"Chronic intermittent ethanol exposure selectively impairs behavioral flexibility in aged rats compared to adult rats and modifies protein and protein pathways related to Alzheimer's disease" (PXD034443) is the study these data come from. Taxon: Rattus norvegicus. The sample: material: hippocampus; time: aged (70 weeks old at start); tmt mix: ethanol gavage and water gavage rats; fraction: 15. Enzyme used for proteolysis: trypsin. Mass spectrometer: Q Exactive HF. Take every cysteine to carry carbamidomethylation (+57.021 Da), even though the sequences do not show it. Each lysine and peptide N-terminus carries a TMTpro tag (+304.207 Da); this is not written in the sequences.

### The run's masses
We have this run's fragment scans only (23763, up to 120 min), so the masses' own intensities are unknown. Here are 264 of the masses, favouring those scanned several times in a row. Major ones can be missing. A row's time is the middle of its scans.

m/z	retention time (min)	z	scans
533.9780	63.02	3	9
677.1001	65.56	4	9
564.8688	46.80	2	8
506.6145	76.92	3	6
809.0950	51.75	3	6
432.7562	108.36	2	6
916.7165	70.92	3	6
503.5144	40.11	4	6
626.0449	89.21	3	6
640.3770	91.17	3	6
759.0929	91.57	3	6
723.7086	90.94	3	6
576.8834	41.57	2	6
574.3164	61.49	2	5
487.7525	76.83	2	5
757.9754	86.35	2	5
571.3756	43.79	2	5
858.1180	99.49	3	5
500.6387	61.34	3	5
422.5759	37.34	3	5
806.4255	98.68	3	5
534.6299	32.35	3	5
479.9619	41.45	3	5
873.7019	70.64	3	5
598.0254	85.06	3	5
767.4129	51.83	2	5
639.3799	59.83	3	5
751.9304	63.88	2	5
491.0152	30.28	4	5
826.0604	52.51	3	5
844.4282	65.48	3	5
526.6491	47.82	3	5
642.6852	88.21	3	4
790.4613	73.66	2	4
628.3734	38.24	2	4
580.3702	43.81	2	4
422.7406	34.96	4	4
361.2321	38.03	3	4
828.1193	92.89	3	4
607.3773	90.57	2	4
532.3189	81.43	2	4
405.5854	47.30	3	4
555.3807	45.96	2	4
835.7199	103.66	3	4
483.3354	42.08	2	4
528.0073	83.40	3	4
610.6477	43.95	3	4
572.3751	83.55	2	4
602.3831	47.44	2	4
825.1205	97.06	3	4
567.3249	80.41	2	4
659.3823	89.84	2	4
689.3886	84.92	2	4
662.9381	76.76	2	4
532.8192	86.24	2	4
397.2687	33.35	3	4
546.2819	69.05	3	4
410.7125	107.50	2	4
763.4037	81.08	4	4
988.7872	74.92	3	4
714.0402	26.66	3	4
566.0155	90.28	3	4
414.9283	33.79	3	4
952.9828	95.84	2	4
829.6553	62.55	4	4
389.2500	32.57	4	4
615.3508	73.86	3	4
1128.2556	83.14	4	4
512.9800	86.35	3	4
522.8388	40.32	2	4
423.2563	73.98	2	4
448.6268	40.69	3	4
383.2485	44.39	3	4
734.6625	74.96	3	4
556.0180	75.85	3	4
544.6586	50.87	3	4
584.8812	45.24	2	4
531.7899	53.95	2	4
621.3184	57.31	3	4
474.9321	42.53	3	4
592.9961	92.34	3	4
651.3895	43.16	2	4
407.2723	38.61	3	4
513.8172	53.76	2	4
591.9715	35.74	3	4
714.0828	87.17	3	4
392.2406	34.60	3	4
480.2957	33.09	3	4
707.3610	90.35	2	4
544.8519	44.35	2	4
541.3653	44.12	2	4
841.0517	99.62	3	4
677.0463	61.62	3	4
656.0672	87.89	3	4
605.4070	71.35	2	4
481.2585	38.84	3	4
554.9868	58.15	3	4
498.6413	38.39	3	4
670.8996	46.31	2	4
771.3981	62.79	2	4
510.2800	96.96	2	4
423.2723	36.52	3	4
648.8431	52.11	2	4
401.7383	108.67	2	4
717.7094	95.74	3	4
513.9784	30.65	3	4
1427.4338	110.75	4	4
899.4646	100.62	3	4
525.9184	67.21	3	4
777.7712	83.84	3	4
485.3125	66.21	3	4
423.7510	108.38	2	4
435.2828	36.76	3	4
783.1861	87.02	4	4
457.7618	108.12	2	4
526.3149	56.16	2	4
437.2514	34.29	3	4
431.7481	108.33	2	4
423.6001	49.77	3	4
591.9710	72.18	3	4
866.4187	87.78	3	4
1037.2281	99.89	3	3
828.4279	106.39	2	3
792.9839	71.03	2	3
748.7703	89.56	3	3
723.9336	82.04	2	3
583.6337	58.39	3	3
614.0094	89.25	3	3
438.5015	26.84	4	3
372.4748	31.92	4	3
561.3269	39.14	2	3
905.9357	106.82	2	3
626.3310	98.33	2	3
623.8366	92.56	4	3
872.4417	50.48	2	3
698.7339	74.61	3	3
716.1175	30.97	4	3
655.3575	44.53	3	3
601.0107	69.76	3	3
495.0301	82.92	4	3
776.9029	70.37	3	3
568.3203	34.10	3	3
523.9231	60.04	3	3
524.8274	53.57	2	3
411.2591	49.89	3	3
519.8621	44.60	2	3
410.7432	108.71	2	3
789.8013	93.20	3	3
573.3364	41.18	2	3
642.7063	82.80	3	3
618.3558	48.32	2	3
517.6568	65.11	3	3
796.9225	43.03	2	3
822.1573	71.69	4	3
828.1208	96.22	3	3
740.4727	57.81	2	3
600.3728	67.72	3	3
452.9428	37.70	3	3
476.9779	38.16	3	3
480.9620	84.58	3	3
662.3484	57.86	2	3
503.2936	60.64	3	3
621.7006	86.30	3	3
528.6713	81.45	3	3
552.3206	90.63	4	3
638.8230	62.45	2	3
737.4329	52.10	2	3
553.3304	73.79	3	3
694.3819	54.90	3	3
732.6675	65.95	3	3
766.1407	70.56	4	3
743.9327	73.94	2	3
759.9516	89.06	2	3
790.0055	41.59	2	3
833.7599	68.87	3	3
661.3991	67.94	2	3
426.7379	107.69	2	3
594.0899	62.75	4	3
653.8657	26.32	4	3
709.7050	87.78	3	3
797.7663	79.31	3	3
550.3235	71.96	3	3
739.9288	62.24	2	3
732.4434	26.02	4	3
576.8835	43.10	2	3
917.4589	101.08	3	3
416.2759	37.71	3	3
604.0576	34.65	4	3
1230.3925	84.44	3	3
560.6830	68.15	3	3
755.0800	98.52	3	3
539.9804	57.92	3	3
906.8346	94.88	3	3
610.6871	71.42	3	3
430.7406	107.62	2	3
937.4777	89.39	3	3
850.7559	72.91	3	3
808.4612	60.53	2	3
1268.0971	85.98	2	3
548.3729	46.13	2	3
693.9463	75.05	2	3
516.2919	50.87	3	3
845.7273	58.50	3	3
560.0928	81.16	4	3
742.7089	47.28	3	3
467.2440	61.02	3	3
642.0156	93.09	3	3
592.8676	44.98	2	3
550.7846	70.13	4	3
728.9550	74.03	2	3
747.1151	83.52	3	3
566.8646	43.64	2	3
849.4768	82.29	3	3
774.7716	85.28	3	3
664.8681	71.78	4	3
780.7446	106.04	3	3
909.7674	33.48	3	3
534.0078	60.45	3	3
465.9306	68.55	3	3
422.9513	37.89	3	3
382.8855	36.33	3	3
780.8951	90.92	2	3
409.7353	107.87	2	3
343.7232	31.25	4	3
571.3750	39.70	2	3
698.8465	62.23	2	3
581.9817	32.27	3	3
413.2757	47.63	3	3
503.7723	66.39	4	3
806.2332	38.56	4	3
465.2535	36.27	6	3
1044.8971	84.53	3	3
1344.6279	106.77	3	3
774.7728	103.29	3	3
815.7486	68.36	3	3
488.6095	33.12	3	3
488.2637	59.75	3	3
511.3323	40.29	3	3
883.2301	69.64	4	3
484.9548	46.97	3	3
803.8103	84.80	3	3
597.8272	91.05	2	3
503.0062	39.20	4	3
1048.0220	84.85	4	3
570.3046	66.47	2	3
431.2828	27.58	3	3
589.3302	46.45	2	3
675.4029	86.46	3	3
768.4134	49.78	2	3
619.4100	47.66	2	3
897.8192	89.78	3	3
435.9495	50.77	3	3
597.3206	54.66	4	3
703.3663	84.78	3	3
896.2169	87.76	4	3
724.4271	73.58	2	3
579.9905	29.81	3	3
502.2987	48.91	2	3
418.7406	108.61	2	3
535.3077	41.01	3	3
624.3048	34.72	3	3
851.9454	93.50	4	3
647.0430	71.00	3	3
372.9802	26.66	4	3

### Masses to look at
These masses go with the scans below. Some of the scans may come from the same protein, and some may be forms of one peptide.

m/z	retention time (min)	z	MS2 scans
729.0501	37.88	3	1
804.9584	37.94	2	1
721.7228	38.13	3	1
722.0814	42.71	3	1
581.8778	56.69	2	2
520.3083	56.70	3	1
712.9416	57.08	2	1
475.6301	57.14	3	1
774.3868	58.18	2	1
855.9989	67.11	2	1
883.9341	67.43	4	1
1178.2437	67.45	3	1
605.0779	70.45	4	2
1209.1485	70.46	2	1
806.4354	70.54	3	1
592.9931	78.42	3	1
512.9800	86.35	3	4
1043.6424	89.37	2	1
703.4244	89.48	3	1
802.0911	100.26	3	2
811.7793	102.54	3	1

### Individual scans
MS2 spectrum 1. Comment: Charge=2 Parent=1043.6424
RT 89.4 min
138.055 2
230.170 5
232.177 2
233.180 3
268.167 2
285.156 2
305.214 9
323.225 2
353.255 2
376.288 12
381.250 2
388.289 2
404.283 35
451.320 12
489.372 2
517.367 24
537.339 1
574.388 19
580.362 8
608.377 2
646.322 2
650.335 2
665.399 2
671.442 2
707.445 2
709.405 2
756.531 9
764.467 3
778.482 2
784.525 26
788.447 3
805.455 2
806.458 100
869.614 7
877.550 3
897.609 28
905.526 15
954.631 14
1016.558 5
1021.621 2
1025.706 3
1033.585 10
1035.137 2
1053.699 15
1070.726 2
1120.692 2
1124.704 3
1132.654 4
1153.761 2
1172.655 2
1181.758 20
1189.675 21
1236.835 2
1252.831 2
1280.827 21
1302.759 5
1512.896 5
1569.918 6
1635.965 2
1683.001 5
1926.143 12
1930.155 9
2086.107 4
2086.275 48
Possible identities:
1. VLGPLIGVQVPEEK (99%)
Source protein: Glutathione S-transferase theta-2 (Gstt2, P30713)
Peaks accounted for:
mz,ion
451.320,y1 +K
580.362,y2 +E
709.405,y3 +E
806.458,y4 +P
905.526,y5 +V
1033.585,y6 +Q
1132.654,y7 +V
1189.675,y8 +G
1302.759,y9 +I
1512.896,y11 +PL
1569.918,y12 +G
1683.001,y13 +L
404.283,b1 +V
517.367,b2 +L
574.388,b3 +G
671.442,b4 +P
784.525,b5 +L
897.609,b6 +I
954.631,b7 +G
1053.699,b8 +V
1181.758,b9 +Q
1280.827,b10 +V
1635.965,b13 +PEE
788.447,y4-18
1016.558,y6-17
1172.655,y8-17
376.288,a1
489.372,a2
756.531,a5
869.614,a6
1025.706,a8
1153.761,a9
1252.831,a10
1035.137,parent-17^2+
2086.275,parent
268.167,int LGP
285.156,int GVQ
381.250,int LGPL
608.377,int PLIGVQ
305.214,whole tag

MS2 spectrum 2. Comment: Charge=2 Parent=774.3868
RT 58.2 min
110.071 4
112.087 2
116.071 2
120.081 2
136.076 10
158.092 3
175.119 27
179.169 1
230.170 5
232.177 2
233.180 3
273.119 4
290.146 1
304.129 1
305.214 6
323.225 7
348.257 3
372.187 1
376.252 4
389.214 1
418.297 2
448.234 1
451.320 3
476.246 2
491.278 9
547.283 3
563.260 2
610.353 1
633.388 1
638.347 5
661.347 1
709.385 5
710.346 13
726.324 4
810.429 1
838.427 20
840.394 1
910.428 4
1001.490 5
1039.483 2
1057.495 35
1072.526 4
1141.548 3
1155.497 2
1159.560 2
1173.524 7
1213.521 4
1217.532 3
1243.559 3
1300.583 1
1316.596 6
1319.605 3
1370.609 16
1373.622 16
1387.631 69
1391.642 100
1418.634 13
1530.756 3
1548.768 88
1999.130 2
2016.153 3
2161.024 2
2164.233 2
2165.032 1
Possible identities:
1. ADFAEYASVDR (99%)
Source protein: Phosphoprotein associated with glycosphingolipid-enriched microdomains 1 (Pag1, Q9JM80)
Peaks accounted for:
mz,ion
175.119,y1 +R
290.146,y2 +D
389.214,y3 +V
476.246,y4 +S
547.283,y5 +A
710.346,y6 +Y
910.428,y8 +AE
1057.495,y9 +F
376.252,b1 +A
491.278,b2 +D
638.347,b3 +F
709.385,b4 +A
838.427,b5 +E
1001.490,b6 +Y
1072.526,b7 +A
1159.560,b8 +S
158.092,y1-17
273.119,y2-17
372.187,y3-17
1039.483,y9-18
1155.497,y10-17
1141.548,b8-18
348.257,a1
610.353,a3
810.429,a5
112.087,R-17 immonium
120.081,F immonium
136.076,Y immonium
305.214,whole tag

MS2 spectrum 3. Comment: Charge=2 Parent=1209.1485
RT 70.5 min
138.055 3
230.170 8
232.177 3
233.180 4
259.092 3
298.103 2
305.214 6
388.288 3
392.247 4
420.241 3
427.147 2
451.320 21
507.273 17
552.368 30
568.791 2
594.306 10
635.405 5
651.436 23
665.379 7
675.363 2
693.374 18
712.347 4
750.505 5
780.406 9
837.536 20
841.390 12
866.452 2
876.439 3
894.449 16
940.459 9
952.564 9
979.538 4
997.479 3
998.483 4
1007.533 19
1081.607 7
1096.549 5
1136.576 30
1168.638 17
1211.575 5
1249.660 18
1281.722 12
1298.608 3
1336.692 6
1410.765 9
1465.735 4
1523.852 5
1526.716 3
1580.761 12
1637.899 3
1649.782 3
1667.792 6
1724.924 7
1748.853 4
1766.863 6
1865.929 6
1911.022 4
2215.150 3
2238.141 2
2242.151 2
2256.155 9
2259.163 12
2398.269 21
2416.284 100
Possible identities:
1. SDSVSNLELSEDSVVTK (99%)
Source protein: Endoplasmic reticulum junction formation protein lunapark (Lnpk, A6HMC2)
Peaks accounted for:
mz,ion
451.320,y1 +K
552.368,y2 +T
651.436,y3 +V
750.505,y4 +V
837.536,y5 +S
952.564,y6 +D
1081.607,y7 +E
1168.638,y8 +S
1281.722,y9 +L
1410.765,y10 +E
1523.852,y11 +L
1637.899,y12 +N
1724.924,y13 +S
1911.022,y15 +SV
392.247,b1 +S
507.273,b2 +D
594.306,b3 +S
693.374,b4 +V
780.406,b5 +S
894.449,b6 +N
1007.533,b7 +L
1136.576,b8 +E
1249.660,b9 +L
1336.692,b10 +S
1465.735,b11 +E
1580.761,b12 +D
1667.792,b13 +S
1766.863,b14 +V
1865.929,b15 +V
675.363,b4-18
876.439,b6-18
1649.782,b13-18
1748.853,b14-18
665.379,a4
866.452,a6
979.538,a7
305.214,whole tag

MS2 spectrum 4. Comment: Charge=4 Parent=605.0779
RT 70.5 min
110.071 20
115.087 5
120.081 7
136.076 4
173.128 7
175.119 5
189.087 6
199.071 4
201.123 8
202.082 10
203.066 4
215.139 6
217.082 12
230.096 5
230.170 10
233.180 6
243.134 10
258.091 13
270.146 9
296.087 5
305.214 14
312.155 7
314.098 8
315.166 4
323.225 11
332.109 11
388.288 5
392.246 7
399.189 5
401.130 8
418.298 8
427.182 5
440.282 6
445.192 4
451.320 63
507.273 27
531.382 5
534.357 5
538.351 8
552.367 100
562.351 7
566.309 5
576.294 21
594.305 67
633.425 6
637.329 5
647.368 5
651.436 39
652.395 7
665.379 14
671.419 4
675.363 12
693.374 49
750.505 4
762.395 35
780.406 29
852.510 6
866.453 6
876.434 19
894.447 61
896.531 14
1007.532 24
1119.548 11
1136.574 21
The same neutral mass as scan 3, in a different charge state and at about the same time. Shared peaks include scan 3's b5, b6, b7, b8, y1, y2, y3 and y4.
Possible identities:
1. SDSVSNLELSEDSVVTK (99%)
Source protein: Endoplasmic reticulum junction formation protein lunapark (Lnpk, A6HMC2)
Peaks accounted for:
mz,ion
451.320,y1 +K
552.367,y2 +T
651.436,y3 +V
750.505,y4 +V
392.246,b1 +S
507.273,b2 +D
594.305,b3 +S
693.374,b4 +V
780.406,b5 +S
894.447,b6 +N
1007.532,b7 +L
1136.574,b8 +E
534.357,y2-18
633.425,y3-18
576.294,b3-18
675.363,b4-18
762.395,b5-18
876.434,b6-18
1119.548,b8-17
566.309,a3
665.379,a4
866.453,a6
173.128,int LS-28
189.087,int SE-28
199.071,int SE-18
201.123,int LS
202.082,int SN
203.066,int DS
215.139,int LE-28
217.082,int SE
243.134,int LE
314.098,int SED-18
315.166,int SNL
332.109,int SED
445.192,int LSED
305.214,whole tag

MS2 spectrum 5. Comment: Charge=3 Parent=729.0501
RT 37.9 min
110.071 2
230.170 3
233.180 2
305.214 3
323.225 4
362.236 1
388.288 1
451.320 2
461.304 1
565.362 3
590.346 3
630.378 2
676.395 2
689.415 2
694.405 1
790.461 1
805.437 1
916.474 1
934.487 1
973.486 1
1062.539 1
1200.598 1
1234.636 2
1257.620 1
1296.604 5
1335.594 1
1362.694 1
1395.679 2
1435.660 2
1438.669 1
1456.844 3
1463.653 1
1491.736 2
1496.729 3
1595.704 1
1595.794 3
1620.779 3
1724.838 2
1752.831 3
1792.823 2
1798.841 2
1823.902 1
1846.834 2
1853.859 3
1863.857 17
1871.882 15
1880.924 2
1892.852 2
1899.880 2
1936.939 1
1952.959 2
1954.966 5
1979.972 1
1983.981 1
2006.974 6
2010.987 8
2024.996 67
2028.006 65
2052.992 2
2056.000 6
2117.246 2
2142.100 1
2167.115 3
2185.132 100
Possible identities:
1. GVEVTVGHEQEEGGK with a sodium ion in place of a proton (+21.982 Da) (unlocalised) (40%)
Source protein: ES1 protein homolog, mitochondrial (P56571), if the peptide is right
Peaks accounted for:
mz,ion
451.320,y1 +K
565.362,y3 +GG
694.405,y4 +E
1296.604,y9
1395.679,y10 +V
1496.729,y11 +T
1595.794,y12 +V
1724.838,y13 +E
1823.902,y14 +V
362.236,b1 +G
461.304,b2 +V
590.346,b3 +E
689.415,b4 +V
790.461,b5 +T
1234.636,b9
1362.694,b10 +Q
1491.736,b11 +E
1620.779,b12 +E
676.395,y4-18
805.437,y5-18
934.487,y6-17
2185.132,parent
110.071,H immonium
305.214,whole tag

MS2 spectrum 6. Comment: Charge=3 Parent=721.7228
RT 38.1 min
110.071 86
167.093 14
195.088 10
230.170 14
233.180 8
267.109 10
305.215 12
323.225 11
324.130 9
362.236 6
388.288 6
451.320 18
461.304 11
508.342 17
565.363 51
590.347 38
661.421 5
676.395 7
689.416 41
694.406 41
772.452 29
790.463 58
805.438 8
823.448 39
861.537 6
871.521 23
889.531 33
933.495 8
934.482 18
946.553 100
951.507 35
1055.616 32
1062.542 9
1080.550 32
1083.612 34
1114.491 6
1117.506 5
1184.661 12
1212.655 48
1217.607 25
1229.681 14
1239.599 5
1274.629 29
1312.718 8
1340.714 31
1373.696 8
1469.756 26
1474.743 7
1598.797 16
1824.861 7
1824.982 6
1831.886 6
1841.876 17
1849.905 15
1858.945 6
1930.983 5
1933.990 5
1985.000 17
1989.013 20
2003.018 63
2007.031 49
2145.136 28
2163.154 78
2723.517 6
Possible identities:
1. GVEVTVGHEQEEGGK (99%)
Source protein: ES1 protein homolog, mitochondrial (P56571)
Peaks accounted for:
mz,ion
451.320,y1 +K
508.342,y2 +G
565.363,y3 +G
694.406,y4 +E
823.448,y5 +E
951.507,y6 +Q
1080.550,y7 +E
1217.607,y8 +H
1274.629,y9 +G
1373.696,y10 +V
1474.743,y11 +T
362.236,b1 +G
461.304,b2 +V
590.347,b3 +E
689.416,b4 +V
790.463,b5 +T
889.531,b6 +V
946.553,b7 +G
1083.612,b8 +H
1212.655,b9 +E
1340.714,b10 +Q
1469.756,b11 +E
1598.797,b12 +E
676.395,y4-18
805.438,y5-18
933.495,y6-18
934.482,y6-17
1062.542,y7-18
772.452,b5-18
871.521,b6-18
661.421,a4
861.537,a6
1055.616,a8
1184.661,a9
1312.718,a10
2163.154,parent
167.093,int GH-28
195.088,int GH
267.109,int HE
324.130,int GHE
110.071,H immonium
305.215,whole tag

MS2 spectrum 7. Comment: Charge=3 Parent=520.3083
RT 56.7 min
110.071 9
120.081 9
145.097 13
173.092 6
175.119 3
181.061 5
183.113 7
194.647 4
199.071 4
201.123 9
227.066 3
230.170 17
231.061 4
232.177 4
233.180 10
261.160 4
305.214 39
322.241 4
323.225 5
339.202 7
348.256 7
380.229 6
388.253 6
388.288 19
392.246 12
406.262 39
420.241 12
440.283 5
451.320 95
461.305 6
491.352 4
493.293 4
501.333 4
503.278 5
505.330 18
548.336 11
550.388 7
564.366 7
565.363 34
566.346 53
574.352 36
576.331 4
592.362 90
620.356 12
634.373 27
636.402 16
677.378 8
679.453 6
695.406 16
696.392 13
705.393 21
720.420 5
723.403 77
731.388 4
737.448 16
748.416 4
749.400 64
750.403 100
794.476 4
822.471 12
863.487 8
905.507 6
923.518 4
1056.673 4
Possible identities:
1. SLSMVTANK (99%)
Source protein: HID1 domain containing (Hid1, D4A0C3)
Peaks accounted for:
mz,ion
451.320,y1 +K
565.363,y2 +N
636.402,y3 +A
737.448,y4 +T
392.246,b1 +S
505.330,b2 +L
592.362,b3 +S
723.403,b4 +M
822.471,b5 +V
923.518,b6 +T
548.336,y2-17
720.420,y4-17
574.352,b3-18
705.393,b4-18
905.507,b6-18
564.366,a3
695.406,a4
794.476,a5
145.097,int TA-28
173.092,int TA
183.113,int LS-18
201.123,int LS
305.214,whole tag

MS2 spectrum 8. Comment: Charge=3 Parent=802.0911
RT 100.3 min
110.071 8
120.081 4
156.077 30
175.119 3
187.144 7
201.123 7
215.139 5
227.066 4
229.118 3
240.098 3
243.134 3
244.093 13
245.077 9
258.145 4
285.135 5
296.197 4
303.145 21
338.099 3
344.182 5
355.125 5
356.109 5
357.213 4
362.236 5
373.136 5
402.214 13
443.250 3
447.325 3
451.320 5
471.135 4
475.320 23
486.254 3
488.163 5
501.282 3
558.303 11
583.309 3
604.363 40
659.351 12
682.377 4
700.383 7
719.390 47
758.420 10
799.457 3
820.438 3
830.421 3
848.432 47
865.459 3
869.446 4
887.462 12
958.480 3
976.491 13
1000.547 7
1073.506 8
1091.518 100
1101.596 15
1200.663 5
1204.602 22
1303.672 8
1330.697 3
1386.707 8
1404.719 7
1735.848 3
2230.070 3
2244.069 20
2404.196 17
Possible identities:
1. GIEDEQDLVTLEVTGVVFH (99%)
Source protein: Neurocan core protein (Ncan, P55067)
Peaks accounted for:
mz,ion
156.077,y1 +H
303.145,y2 +F
402.214,y3 +V
501.282,y4 +V
558.303,y5 +G
659.351,y6 +T
758.420,y7 +V
887.462,y8 +E
1000.547,y9 +L
1101.596,y10 +T
1200.663,y11 +V
362.236,b1 +G
475.320,b2 +I
604.363,b3 +E
719.390,b4 +D
848.432,b5 +E
976.491,b6 +Q
1091.518,b7 +D
1204.602,b8 +L
1303.672,b9 +V
1404.719,b10 +T
285.135,y2-18
869.446,y8-18
830.421,b5-18
958.480,b6-18
1073.506,b7-18
1386.707,b10-18
447.325,a2
820.438,a5
187.144,int TL-28
201.123,int VT
215.139,int TL
227.066,int ED-18
229.118,int DL
243.134,int IE
244.093,int QD
245.077,int ED
258.145,int VTG
344.182,int TLE
355.125,int DEQ-18
357.213,int VTGV
373.136,int DEQ
443.250,int VTLE
488.163,int DEQD
110.071,H immonium
120.081,F immonium

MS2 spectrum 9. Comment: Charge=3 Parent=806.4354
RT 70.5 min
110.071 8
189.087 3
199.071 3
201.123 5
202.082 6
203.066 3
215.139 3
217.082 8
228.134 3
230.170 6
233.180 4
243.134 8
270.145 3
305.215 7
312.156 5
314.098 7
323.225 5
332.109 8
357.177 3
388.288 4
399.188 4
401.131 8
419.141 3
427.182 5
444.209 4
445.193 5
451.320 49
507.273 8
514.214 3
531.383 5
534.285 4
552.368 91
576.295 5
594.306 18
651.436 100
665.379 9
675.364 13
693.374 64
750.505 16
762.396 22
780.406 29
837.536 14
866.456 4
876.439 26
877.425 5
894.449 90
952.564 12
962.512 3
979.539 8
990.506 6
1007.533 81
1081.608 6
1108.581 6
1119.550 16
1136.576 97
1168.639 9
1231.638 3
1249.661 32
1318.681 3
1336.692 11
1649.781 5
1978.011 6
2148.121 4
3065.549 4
Same neutral mass as scan 4, in a different charge state and at about the same time. Shared peaks include scan 4's b5, b6, b7, b8, y1, y2, y3 and y4.
Possible identities:
1. SDSVSNLELSEDSVVTK (99%)
Source protein: Endoplasmic reticulum junction formation protein lunapark (Lnpk, A6HMC2)
Peaks accounted for:
mz,ion
451.320,y1 +K
552.368,y2 +T
651.436,y3 +V
750.505,y4 +V
837.536,y5 +S
952.564,y6 +D
1081.608,y7 +E
1168.639,y8 +S
507.273,b2 +SD
594.306,b3 +S
693.374,b4 +V
780.406,b5 +S
894.449,b6 +N
1007.533,b7 +L
1136.576,b8 +E
1249.661,b9 +L
1336.692,b10 +S
576.295,b3-18
675.364,b4-18
762.396,b5-18
876.439,b6-18
877.425,b6-17
990.506,b7-17
1119.550,b8-17
1318.681,b10-18
1649.781,b13-18
665.379,a4
866.456,a6
979.539,a7
1108.581,a8
189.087,int SE-28
199.071,int SE-18
201.123,int LS
202.082,int SN
203.066,int DS
215.139,int LE-28
217.082,int SE
228.134,int NL
243.134,int LE
314.098,int SED-18
332.109,int SED
357.177,int NLE
419.141,int SEDS
444.209,int SNLE
445.193,int LSED
305.215,whole tag

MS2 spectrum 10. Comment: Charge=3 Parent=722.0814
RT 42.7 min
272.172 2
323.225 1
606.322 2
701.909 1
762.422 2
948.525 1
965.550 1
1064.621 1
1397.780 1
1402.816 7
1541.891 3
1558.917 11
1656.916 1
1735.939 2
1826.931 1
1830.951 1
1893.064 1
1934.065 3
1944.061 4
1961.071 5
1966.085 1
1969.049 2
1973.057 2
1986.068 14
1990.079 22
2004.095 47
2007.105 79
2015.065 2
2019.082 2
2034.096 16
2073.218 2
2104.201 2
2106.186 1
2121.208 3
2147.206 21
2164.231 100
Possible identities:
1. WDRPQIVCTKPR (99%)
Source protein: Neurocan core protein (Ncan, P55067)
Peaks accounted for:
mz,ion
272.172,y2 +PR
965.550,y5 +CTK
1064.621,y6 +V
1402.816,y9 +PQI
701.909,y9^2+
1558.917,y10 +R
606.322,b2 +WD
762.422,b3 +R
1893.064,b10
948.525,y5-17
1541.891,y10-17
1656.916,y11-17
2164.231,parent

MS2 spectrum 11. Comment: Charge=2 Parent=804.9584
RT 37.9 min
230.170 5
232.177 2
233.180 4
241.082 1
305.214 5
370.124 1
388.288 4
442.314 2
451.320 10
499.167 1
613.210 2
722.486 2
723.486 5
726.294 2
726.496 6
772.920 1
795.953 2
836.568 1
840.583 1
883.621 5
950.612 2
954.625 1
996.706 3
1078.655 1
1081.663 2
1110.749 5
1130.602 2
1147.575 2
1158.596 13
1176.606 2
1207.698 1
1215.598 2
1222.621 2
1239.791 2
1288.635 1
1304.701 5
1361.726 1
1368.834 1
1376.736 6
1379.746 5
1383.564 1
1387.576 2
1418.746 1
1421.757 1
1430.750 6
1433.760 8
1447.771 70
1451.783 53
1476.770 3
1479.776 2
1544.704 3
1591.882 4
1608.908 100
Possible identities: none found

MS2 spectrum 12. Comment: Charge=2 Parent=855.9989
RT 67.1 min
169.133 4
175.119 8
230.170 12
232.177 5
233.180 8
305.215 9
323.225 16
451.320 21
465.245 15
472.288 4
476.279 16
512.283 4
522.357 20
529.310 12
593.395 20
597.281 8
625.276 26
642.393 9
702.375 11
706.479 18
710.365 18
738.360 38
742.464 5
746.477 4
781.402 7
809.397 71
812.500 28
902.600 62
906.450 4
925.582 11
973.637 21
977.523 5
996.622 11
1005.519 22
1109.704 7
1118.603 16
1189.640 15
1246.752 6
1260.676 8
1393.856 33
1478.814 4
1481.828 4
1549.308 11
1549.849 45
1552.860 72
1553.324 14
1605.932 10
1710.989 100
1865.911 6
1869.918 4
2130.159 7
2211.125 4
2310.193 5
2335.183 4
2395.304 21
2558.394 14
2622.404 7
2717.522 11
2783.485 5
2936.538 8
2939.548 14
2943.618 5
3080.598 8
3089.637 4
Possible identities:
1. CCIAPVLAAK (99%)
Source protein: ES1 protein homolog, mitochondrial (P56571)
Peaks accounted for:
mz,ion
451.320,y1 +K
522.357,y2 +A
593.395,y3 +A
706.479,y4 +L
902.600,y6 +PV
973.637,y7 +A
1246.752,y9 +CI
465.245,b1 +C
625.276,b2 +C
738.360,b3 +I
809.397,b4 +A
906.450,b5 +P
1005.519,b6 +V
1118.603,b7 +L
1189.640,b8 +A
1260.676,b9 +A
597.281,a2
710.365,a3
781.402,a4
977.523,a6
1710.989,parent
305.215,whole tag

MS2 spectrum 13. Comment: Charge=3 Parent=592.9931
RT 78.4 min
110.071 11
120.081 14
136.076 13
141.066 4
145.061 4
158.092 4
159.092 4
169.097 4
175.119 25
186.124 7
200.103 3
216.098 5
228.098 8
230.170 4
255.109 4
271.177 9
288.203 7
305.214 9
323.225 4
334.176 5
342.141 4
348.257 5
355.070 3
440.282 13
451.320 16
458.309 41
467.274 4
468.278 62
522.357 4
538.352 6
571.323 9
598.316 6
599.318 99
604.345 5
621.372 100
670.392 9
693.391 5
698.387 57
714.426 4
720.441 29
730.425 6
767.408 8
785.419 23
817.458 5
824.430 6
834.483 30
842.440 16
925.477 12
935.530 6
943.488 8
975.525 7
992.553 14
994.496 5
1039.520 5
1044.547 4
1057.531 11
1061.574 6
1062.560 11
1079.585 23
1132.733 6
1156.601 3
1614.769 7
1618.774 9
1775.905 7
Possible identities:
1. YMVSGTNVYGILR (99%)
Source protein: Glycosylphosphatidylinositol anchor attachment 1 (Gpaa1, F7EVW7)
Peaks accounted for:
mz,ion
175.119,y1 +R
288.203,y2 +L
458.309,y4 +GI
621.372,y5 +Y
720.441,y6 +V
834.483,y7 +N
935.530,y8 +T
992.553,y9 +G
1079.585,y10 +S
468.278,b1 +Y
599.318,b2 +M
698.387,b3 +V
785.419,b4 +S
842.440,b5 +G
943.488,b6 +T
1057.531,b7 +N
1156.601,b8 +V
158.092,y1-17
271.177,y2-17
604.345,y5-17
817.458,y7-17
975.525,y9-17
1061.574,y10-18
1062.560,y10-17
767.408,b4-18
824.430,b5-18
925.477,b6-18
1039.520,b7-18
440.282,a1
571.323,a2
670.392,a3
145.061,int SG
216.098,int TN
334.176,int YGI
136.076,Y immonium
305.214,whole tag

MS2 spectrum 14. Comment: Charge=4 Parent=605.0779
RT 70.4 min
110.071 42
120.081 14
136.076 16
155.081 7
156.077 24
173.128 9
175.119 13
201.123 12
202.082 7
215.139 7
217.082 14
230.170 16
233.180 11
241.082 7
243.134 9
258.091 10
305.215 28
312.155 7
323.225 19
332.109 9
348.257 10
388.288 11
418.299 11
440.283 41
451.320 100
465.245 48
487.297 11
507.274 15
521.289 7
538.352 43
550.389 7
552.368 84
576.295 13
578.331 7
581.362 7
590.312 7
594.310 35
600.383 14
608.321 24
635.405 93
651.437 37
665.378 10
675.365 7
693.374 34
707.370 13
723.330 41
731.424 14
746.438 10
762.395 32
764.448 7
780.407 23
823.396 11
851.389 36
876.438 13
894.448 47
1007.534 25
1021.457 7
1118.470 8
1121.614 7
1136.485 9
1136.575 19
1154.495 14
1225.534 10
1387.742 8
Same precursor as scan 4 and at about the same time. Recurring here: that scan's b4, b5, b6, b7, b8, y1, y2 and y3.
Possible identities:
1. SDSVSNLELSEDSVVTK (99%)
Source protein: Endoplasmic reticulum junction formation protein lunapark (Lnpk, A6HMC2)
Peaks accounted for:
mz,ion
451.320,y1 +K
552.368,y2 +T
651.437,y3 +V
507.274,b2 +SD
594.310,b3 +S
693.374,b4 +V
780.407,b5 +S
894.448,b6 +N
1007.534,b7 +L
1136.575,b8 +E
576.295,b3-18
675.365,b4-18
762.395,b5-18
876.438,b6-18
665.378,a4
332.109,int SED
305.215,whole tag
Looks chimeric with: CLEDEQMLQAIR, charge 3, m/z 603.98; its peaks: y1 175.119, y4 487.297, b2 578.331, y5 600.383, b3 707.370, y6 731.424

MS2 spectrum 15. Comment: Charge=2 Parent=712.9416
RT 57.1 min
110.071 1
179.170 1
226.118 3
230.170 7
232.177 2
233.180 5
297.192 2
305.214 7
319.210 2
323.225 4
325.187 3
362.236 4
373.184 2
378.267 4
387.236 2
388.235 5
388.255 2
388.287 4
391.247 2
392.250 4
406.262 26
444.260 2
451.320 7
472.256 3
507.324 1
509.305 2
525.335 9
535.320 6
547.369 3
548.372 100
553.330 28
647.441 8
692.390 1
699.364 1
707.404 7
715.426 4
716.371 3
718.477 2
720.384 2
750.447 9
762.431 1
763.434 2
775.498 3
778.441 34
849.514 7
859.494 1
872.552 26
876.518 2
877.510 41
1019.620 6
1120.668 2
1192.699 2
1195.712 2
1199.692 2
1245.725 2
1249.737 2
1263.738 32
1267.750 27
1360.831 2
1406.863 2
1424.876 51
Possible identities:
1. TFPGAVPK (99%)
Source protein: Lysosome-associated membrane glycoprotein 2 (Lamp2, P17046)
Peaks accounted for:
mz,ion
451.320,y1 +K
548.372,y2 +P
647.441,y3 +V
718.477,y4 +A
775.498,y5 +G
388.255,y5^2+
872.552,y6 +P
1019.620,y7 +F
406.262,b1 +T
553.330,b2 +F
707.404,b4 +PG
778.441,b5 +A
877.510,b6 +V
535.320,b2-18
859.494,b6-18
378.267,a1
525.335,a2
750.447,a5
849.514,a6
1424.876,parent
226.118,int PGA
325.187,int PGAV
373.184,int FPGA
305.214,whole tag

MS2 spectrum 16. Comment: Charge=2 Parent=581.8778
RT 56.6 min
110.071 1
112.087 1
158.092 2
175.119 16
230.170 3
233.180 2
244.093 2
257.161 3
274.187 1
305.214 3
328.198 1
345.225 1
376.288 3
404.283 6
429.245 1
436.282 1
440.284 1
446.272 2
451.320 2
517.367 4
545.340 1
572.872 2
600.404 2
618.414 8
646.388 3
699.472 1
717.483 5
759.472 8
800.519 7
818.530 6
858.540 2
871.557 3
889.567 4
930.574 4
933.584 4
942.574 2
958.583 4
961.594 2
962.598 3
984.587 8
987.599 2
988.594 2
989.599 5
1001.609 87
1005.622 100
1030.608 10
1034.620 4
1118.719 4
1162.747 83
Possible identities:
1. VLTVTAVR (99%)
Source protein: Trifunctional purine biosynthetic protein adenosine-3 (Gart, A6JLG8)
Peaks accounted for:
mz,ion
175.119,y1 +R
274.187,y2 +V
345.225,y3 +A
446.272,y4 +T
545.340,y5 +V
646.388,y6 +T
759.472,y7 +L
404.283,b1 +V
517.367,b2 +L
618.414,b3 +T
717.483,b4 +V
818.530,b5 +T
889.567,b6 +A
158.092,y1-17
257.161,y2-17
328.198,y3-17
429.245,y4-17
600.404,b3-18
699.472,b4-18
800.519,b5-18
871.557,b6-18
376.288,a1
572.872,parent-18^2+
1162.747,parent
112.087,R-17 immonium
305.214,whole tag

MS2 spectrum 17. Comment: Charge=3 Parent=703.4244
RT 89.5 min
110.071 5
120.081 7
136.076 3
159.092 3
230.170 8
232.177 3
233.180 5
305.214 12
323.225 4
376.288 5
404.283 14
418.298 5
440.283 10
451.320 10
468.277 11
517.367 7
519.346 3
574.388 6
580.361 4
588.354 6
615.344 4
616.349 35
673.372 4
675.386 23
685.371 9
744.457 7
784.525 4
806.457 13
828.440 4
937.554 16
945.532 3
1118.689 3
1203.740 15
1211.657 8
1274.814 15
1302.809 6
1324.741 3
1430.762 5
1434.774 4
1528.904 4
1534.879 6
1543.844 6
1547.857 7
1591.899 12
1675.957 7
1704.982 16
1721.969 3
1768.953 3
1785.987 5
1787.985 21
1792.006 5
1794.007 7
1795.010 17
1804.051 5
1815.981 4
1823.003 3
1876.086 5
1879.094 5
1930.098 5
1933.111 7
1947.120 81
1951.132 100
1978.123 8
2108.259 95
Possible identities: no confident match

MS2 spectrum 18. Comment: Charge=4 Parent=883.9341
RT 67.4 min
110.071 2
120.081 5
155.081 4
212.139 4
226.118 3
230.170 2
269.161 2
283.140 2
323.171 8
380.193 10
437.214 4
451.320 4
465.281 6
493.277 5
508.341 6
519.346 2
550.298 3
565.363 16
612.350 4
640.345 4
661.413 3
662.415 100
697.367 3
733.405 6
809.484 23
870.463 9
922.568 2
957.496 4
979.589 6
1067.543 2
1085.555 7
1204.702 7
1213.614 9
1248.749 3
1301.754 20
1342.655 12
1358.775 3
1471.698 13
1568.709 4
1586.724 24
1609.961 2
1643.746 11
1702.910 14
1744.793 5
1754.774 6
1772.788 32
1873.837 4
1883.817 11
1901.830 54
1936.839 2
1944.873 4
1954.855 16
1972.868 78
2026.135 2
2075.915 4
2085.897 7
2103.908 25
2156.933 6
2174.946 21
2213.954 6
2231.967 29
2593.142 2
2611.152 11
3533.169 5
Possible identities:
1. GELEHSQQEEDGEEAMAGPPQGLFPGGK (99%)
Source protein: Chromogranin-A (Chga, P10354)
Peaks accounted for:
mz,ion
451.320,y1 +K
508.341,y2 +G
565.363,y3 +G
662.415,y4 +P
809.484,y5 +F
922.568,y6 +L
979.589,y7 +G
1204.702,y9 +PQ
1301.754,y10 +P
1358.775,y11 +G
733.405,b4
870.463,b5 +H
957.496,b6 +S
1085.555,b7 +Q
1213.614,b8 +Q
1342.655,b9 +E
1471.698,b10 +E
1586.724,b11 +D
1643.746,b12 +G
1772.788,b13 +E
1901.830,b14 +E
1972.868,b15 +A
2103.908,b16 +M
2174.946,b17 +A
2231.967,b18 +G
2611.152,b22
1067.543,b7-18
1568.709,b11-18
1754.774,b13-18
1883.817,b14-18
1954.855,b15-18
2085.897,b16-18
2156.933,b17-18
2213.954,b18-18
2593.142,b22-18
1744.793,a13
1873.837,a14
1944.873,a15
2075.915,a16
155.081,int GP
226.118,int PQ
283.140,int PQG
323.171,int PPQ
380.193,int LEH
493.277,int PPQGL
640.345,int PPQGLF
110.071,H immonium
120.081,F immonium

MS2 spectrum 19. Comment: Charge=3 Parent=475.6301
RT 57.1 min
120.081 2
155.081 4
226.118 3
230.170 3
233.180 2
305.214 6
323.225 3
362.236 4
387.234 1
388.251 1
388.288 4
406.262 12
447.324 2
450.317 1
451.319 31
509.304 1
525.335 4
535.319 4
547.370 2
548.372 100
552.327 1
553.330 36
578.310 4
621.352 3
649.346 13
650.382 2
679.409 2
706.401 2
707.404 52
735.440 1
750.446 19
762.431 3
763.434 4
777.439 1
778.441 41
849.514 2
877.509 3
Same neutral mass as scan 15, at another charge and at about the same time. Shared peaks include scan 15's b1, b2, b4, b5, b6, y1, y2 and y5^2+.
Possible identities:
1. TFPGAVPK (99%)
Source protein: Lysosome-associated membrane glycoprotein 2 (Lamp2, P17046)
Peaks accounted for:
mz,ion
451.319,y1 +K
548.372,y2 +P
388.251,y5^2+ +GAV
406.262,b1 +T
553.330,b2 +F
650.382,b3 +P
707.404,b4 +G
778.441,b5 +A
877.509,b6 +V
535.319,b2-18
525.335,a2
679.409,a4
750.446,a5
849.514,a6
155.081,int PG
226.118,int PGA
120.081,F immonium
305.214,whole tag

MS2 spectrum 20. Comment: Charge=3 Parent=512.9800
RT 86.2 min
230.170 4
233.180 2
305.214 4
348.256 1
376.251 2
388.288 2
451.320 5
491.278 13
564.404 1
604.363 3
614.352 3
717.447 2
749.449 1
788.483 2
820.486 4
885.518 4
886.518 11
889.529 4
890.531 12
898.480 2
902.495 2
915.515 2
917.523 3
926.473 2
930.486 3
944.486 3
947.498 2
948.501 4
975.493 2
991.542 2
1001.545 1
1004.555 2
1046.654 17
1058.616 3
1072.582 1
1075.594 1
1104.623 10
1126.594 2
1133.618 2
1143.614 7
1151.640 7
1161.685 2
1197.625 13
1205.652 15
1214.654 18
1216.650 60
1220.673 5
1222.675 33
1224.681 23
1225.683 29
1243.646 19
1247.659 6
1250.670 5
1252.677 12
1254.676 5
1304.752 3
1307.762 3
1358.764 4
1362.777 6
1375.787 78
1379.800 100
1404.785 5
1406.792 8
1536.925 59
Possible identities: unassigned

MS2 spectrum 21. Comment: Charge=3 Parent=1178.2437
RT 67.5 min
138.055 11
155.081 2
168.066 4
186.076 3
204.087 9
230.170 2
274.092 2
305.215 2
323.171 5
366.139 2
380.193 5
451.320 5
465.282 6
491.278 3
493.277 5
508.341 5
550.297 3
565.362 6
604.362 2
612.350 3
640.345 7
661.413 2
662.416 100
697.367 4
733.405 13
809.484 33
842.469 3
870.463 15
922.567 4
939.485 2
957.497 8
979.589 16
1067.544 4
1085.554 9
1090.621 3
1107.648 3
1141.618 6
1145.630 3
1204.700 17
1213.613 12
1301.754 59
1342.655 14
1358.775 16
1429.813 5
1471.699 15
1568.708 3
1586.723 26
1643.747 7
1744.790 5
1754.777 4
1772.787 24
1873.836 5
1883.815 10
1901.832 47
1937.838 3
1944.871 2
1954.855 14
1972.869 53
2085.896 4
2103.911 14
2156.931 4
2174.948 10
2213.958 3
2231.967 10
Same neutral mass as scan 18, at another charge and at about the same time. Recurring here: scan 18's y3, y4, y5, y6, y7, y9, y10 and y11.
Possible identities:
1. GELEHSQQEEDGEEAMAGPPQGLFPGGK (99%)
Source protein: Chromogranin-A (Chga, P10354)
Peaks accounted for:
mz,ion
451.320,y1 +K
508.341,y2 +G
565.362,y3 +G
662.416,y4 +P
809.484,y5 +F
922.567,y6 +L
979.589,y7 +G
1107.648,y8 +Q
1204.700,y9 +P
1301.754,y10 +P
1358.775,y11 +G
1429.813,y12 +A
491.278,b2 +GE
604.362,b3 +L
733.405,b4 +E
870.463,b5 +H
957.497,b6 +S
1085.554,b7 +Q
1213.613,b8 +Q
1342.655,b9 +E
1471.699,b10 +E
1586.723,b11 +D
1643.747,b12 +G
1772.787,b13 +E
1901.832,b14 +E
1972.869,b15 +A
2103.911,b16 +M
2174.948,b17 +A
2231.967,b18 +G
1090.621,y8-17
939.485,b6-18
1067.544,b7-18
1568.708,b11-18
1754.777,b13-18
1883.815,b14-18
1954.855,b15-18
2085.896,b16-18
2156.931,b17-18
2213.958,b18-18
842.469,a5
1744.790,a13
1873.836,a14
1944.871,a15
155.081,int GP
323.171,int PPQ
380.193,int LEH
493.277,int PPQGL
640.345,int PPQGLF
305.215,whole tag

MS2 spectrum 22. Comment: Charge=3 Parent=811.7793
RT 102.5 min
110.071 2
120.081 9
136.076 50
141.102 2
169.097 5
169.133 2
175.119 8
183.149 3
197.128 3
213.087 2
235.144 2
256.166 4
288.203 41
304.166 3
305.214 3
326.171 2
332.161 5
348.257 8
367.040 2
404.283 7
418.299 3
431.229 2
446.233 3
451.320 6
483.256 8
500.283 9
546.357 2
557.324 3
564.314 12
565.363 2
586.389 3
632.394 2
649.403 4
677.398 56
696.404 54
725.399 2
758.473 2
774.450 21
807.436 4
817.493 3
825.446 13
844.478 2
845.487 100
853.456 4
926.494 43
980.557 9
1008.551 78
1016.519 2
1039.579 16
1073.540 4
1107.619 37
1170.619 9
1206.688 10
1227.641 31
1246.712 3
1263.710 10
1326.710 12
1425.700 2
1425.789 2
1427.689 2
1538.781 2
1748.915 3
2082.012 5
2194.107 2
Possible identities:
1. VCLPAYVVGMITEPVPDIR (99%)
Source protein: NFX1-type zinc finger-containing protein 1 (Znfx1, Q7TP99)
Peaks accounted for:
mz,ion
175.119,y1 +R
288.203,y2 +I
500.283,y4 +PD
696.404,y6 +PV
825.446,y7 +E
926.494,y8 +T
1039.579,y9 +I
1170.619,y10 +M
1227.641,y11 +G
1326.710,y12 +V
1425.789,y13 +V
404.283,b1 +V
564.314,b2 +C
677.398,b3 +L
774.450,b4 +P
845.487,b5 +A
1008.551,b6 +Y
1107.619,b7 +V
1206.688,b8 +V
1263.710,b9 +G
483.256,y4-17
807.436,y7-18
649.403,a3
817.493,a5
980.557,a6
141.102,int PA-28
169.097,int PA
169.133,int PV-28
197.128,int PV
213.087,int PD
256.166,int VVG
326.171,int EPV
332.161,int PAY
431.229,int PAYV
136.076,Y immonium
305.214,whole tag

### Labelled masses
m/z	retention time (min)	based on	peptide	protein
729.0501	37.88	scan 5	GVEVTVGHEQEEGGK plus a sodium ion in place of a proton (+21.982 Da), site not determined (only a guess)	ES1 protein homolog, mitochondrial (P56571), if the peptide is right
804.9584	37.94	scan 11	unlabelled	-
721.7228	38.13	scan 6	GVEVTVGHEQEEGGK	ES1 protein homolog, mitochondrial (P56571)
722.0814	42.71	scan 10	WDRPQIVCTKPR	Ncan
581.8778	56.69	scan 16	VLTVTAVR	Gart
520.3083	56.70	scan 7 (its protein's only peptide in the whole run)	SLSMVTANK	Hid1 (rests on one peptide)
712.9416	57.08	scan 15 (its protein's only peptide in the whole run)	TFPGAVPK	Lamp2 (rests on one peptide)
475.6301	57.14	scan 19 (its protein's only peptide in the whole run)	TFPGAVPK	Lamp2 (rests on one peptide)
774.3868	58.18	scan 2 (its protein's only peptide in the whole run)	ADFAEYASVDR	Pag1 (rests on one peptide)
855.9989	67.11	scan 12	CCIAPVLAAK	ES1 protein homolog, mitochondrial (P56571)
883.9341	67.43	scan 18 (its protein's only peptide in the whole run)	GELEHSQQEEDGEEAMAGPPQGLFPGGK	Chga (rests on one peptide)
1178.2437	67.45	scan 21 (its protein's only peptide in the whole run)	GELEHSQQEEDGEEAMAGPPQGLFPGGK	Chga (rests on one peptide)
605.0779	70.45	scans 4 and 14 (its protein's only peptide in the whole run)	SDSVSNLELSEDSVVTK	Lnpk (rests on one peptide)
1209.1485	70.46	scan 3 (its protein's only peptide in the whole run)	SDSVSNLELSEDSVVTK	Lnpk (rests on one peptide)
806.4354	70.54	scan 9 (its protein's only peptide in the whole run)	SDSVSNLELSEDSVVTK	Lnpk (rests on one peptide)
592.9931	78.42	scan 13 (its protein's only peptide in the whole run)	YMVSGTNVYGILR	Gpaa1 (rests on one peptide)
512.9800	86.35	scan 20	unlabelled	-
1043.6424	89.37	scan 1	VLGPLIGVQVPEEK	Gstt2
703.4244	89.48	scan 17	unlabelled	-
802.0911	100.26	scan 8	GIEDEQDLVTLEVTGVVFH	Ncan
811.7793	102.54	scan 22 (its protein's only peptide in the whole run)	VCLPAYVVGMITEPVPDIR	Znfx1 (rests on one peptide)

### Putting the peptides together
- Scans 6 and 12: 2 peptides of ES1 protein homolog, mitochondrial (P56571). These scans cover residues 174-183 and 187-201 of its 266 residues. Scan 5 may belong here too.
- Scans 8 and 10: 2 peptides of Neurocan core protein (Ncan, P55067). These scans cover residues 144-162 and 1205-1216 of its 1257 residues.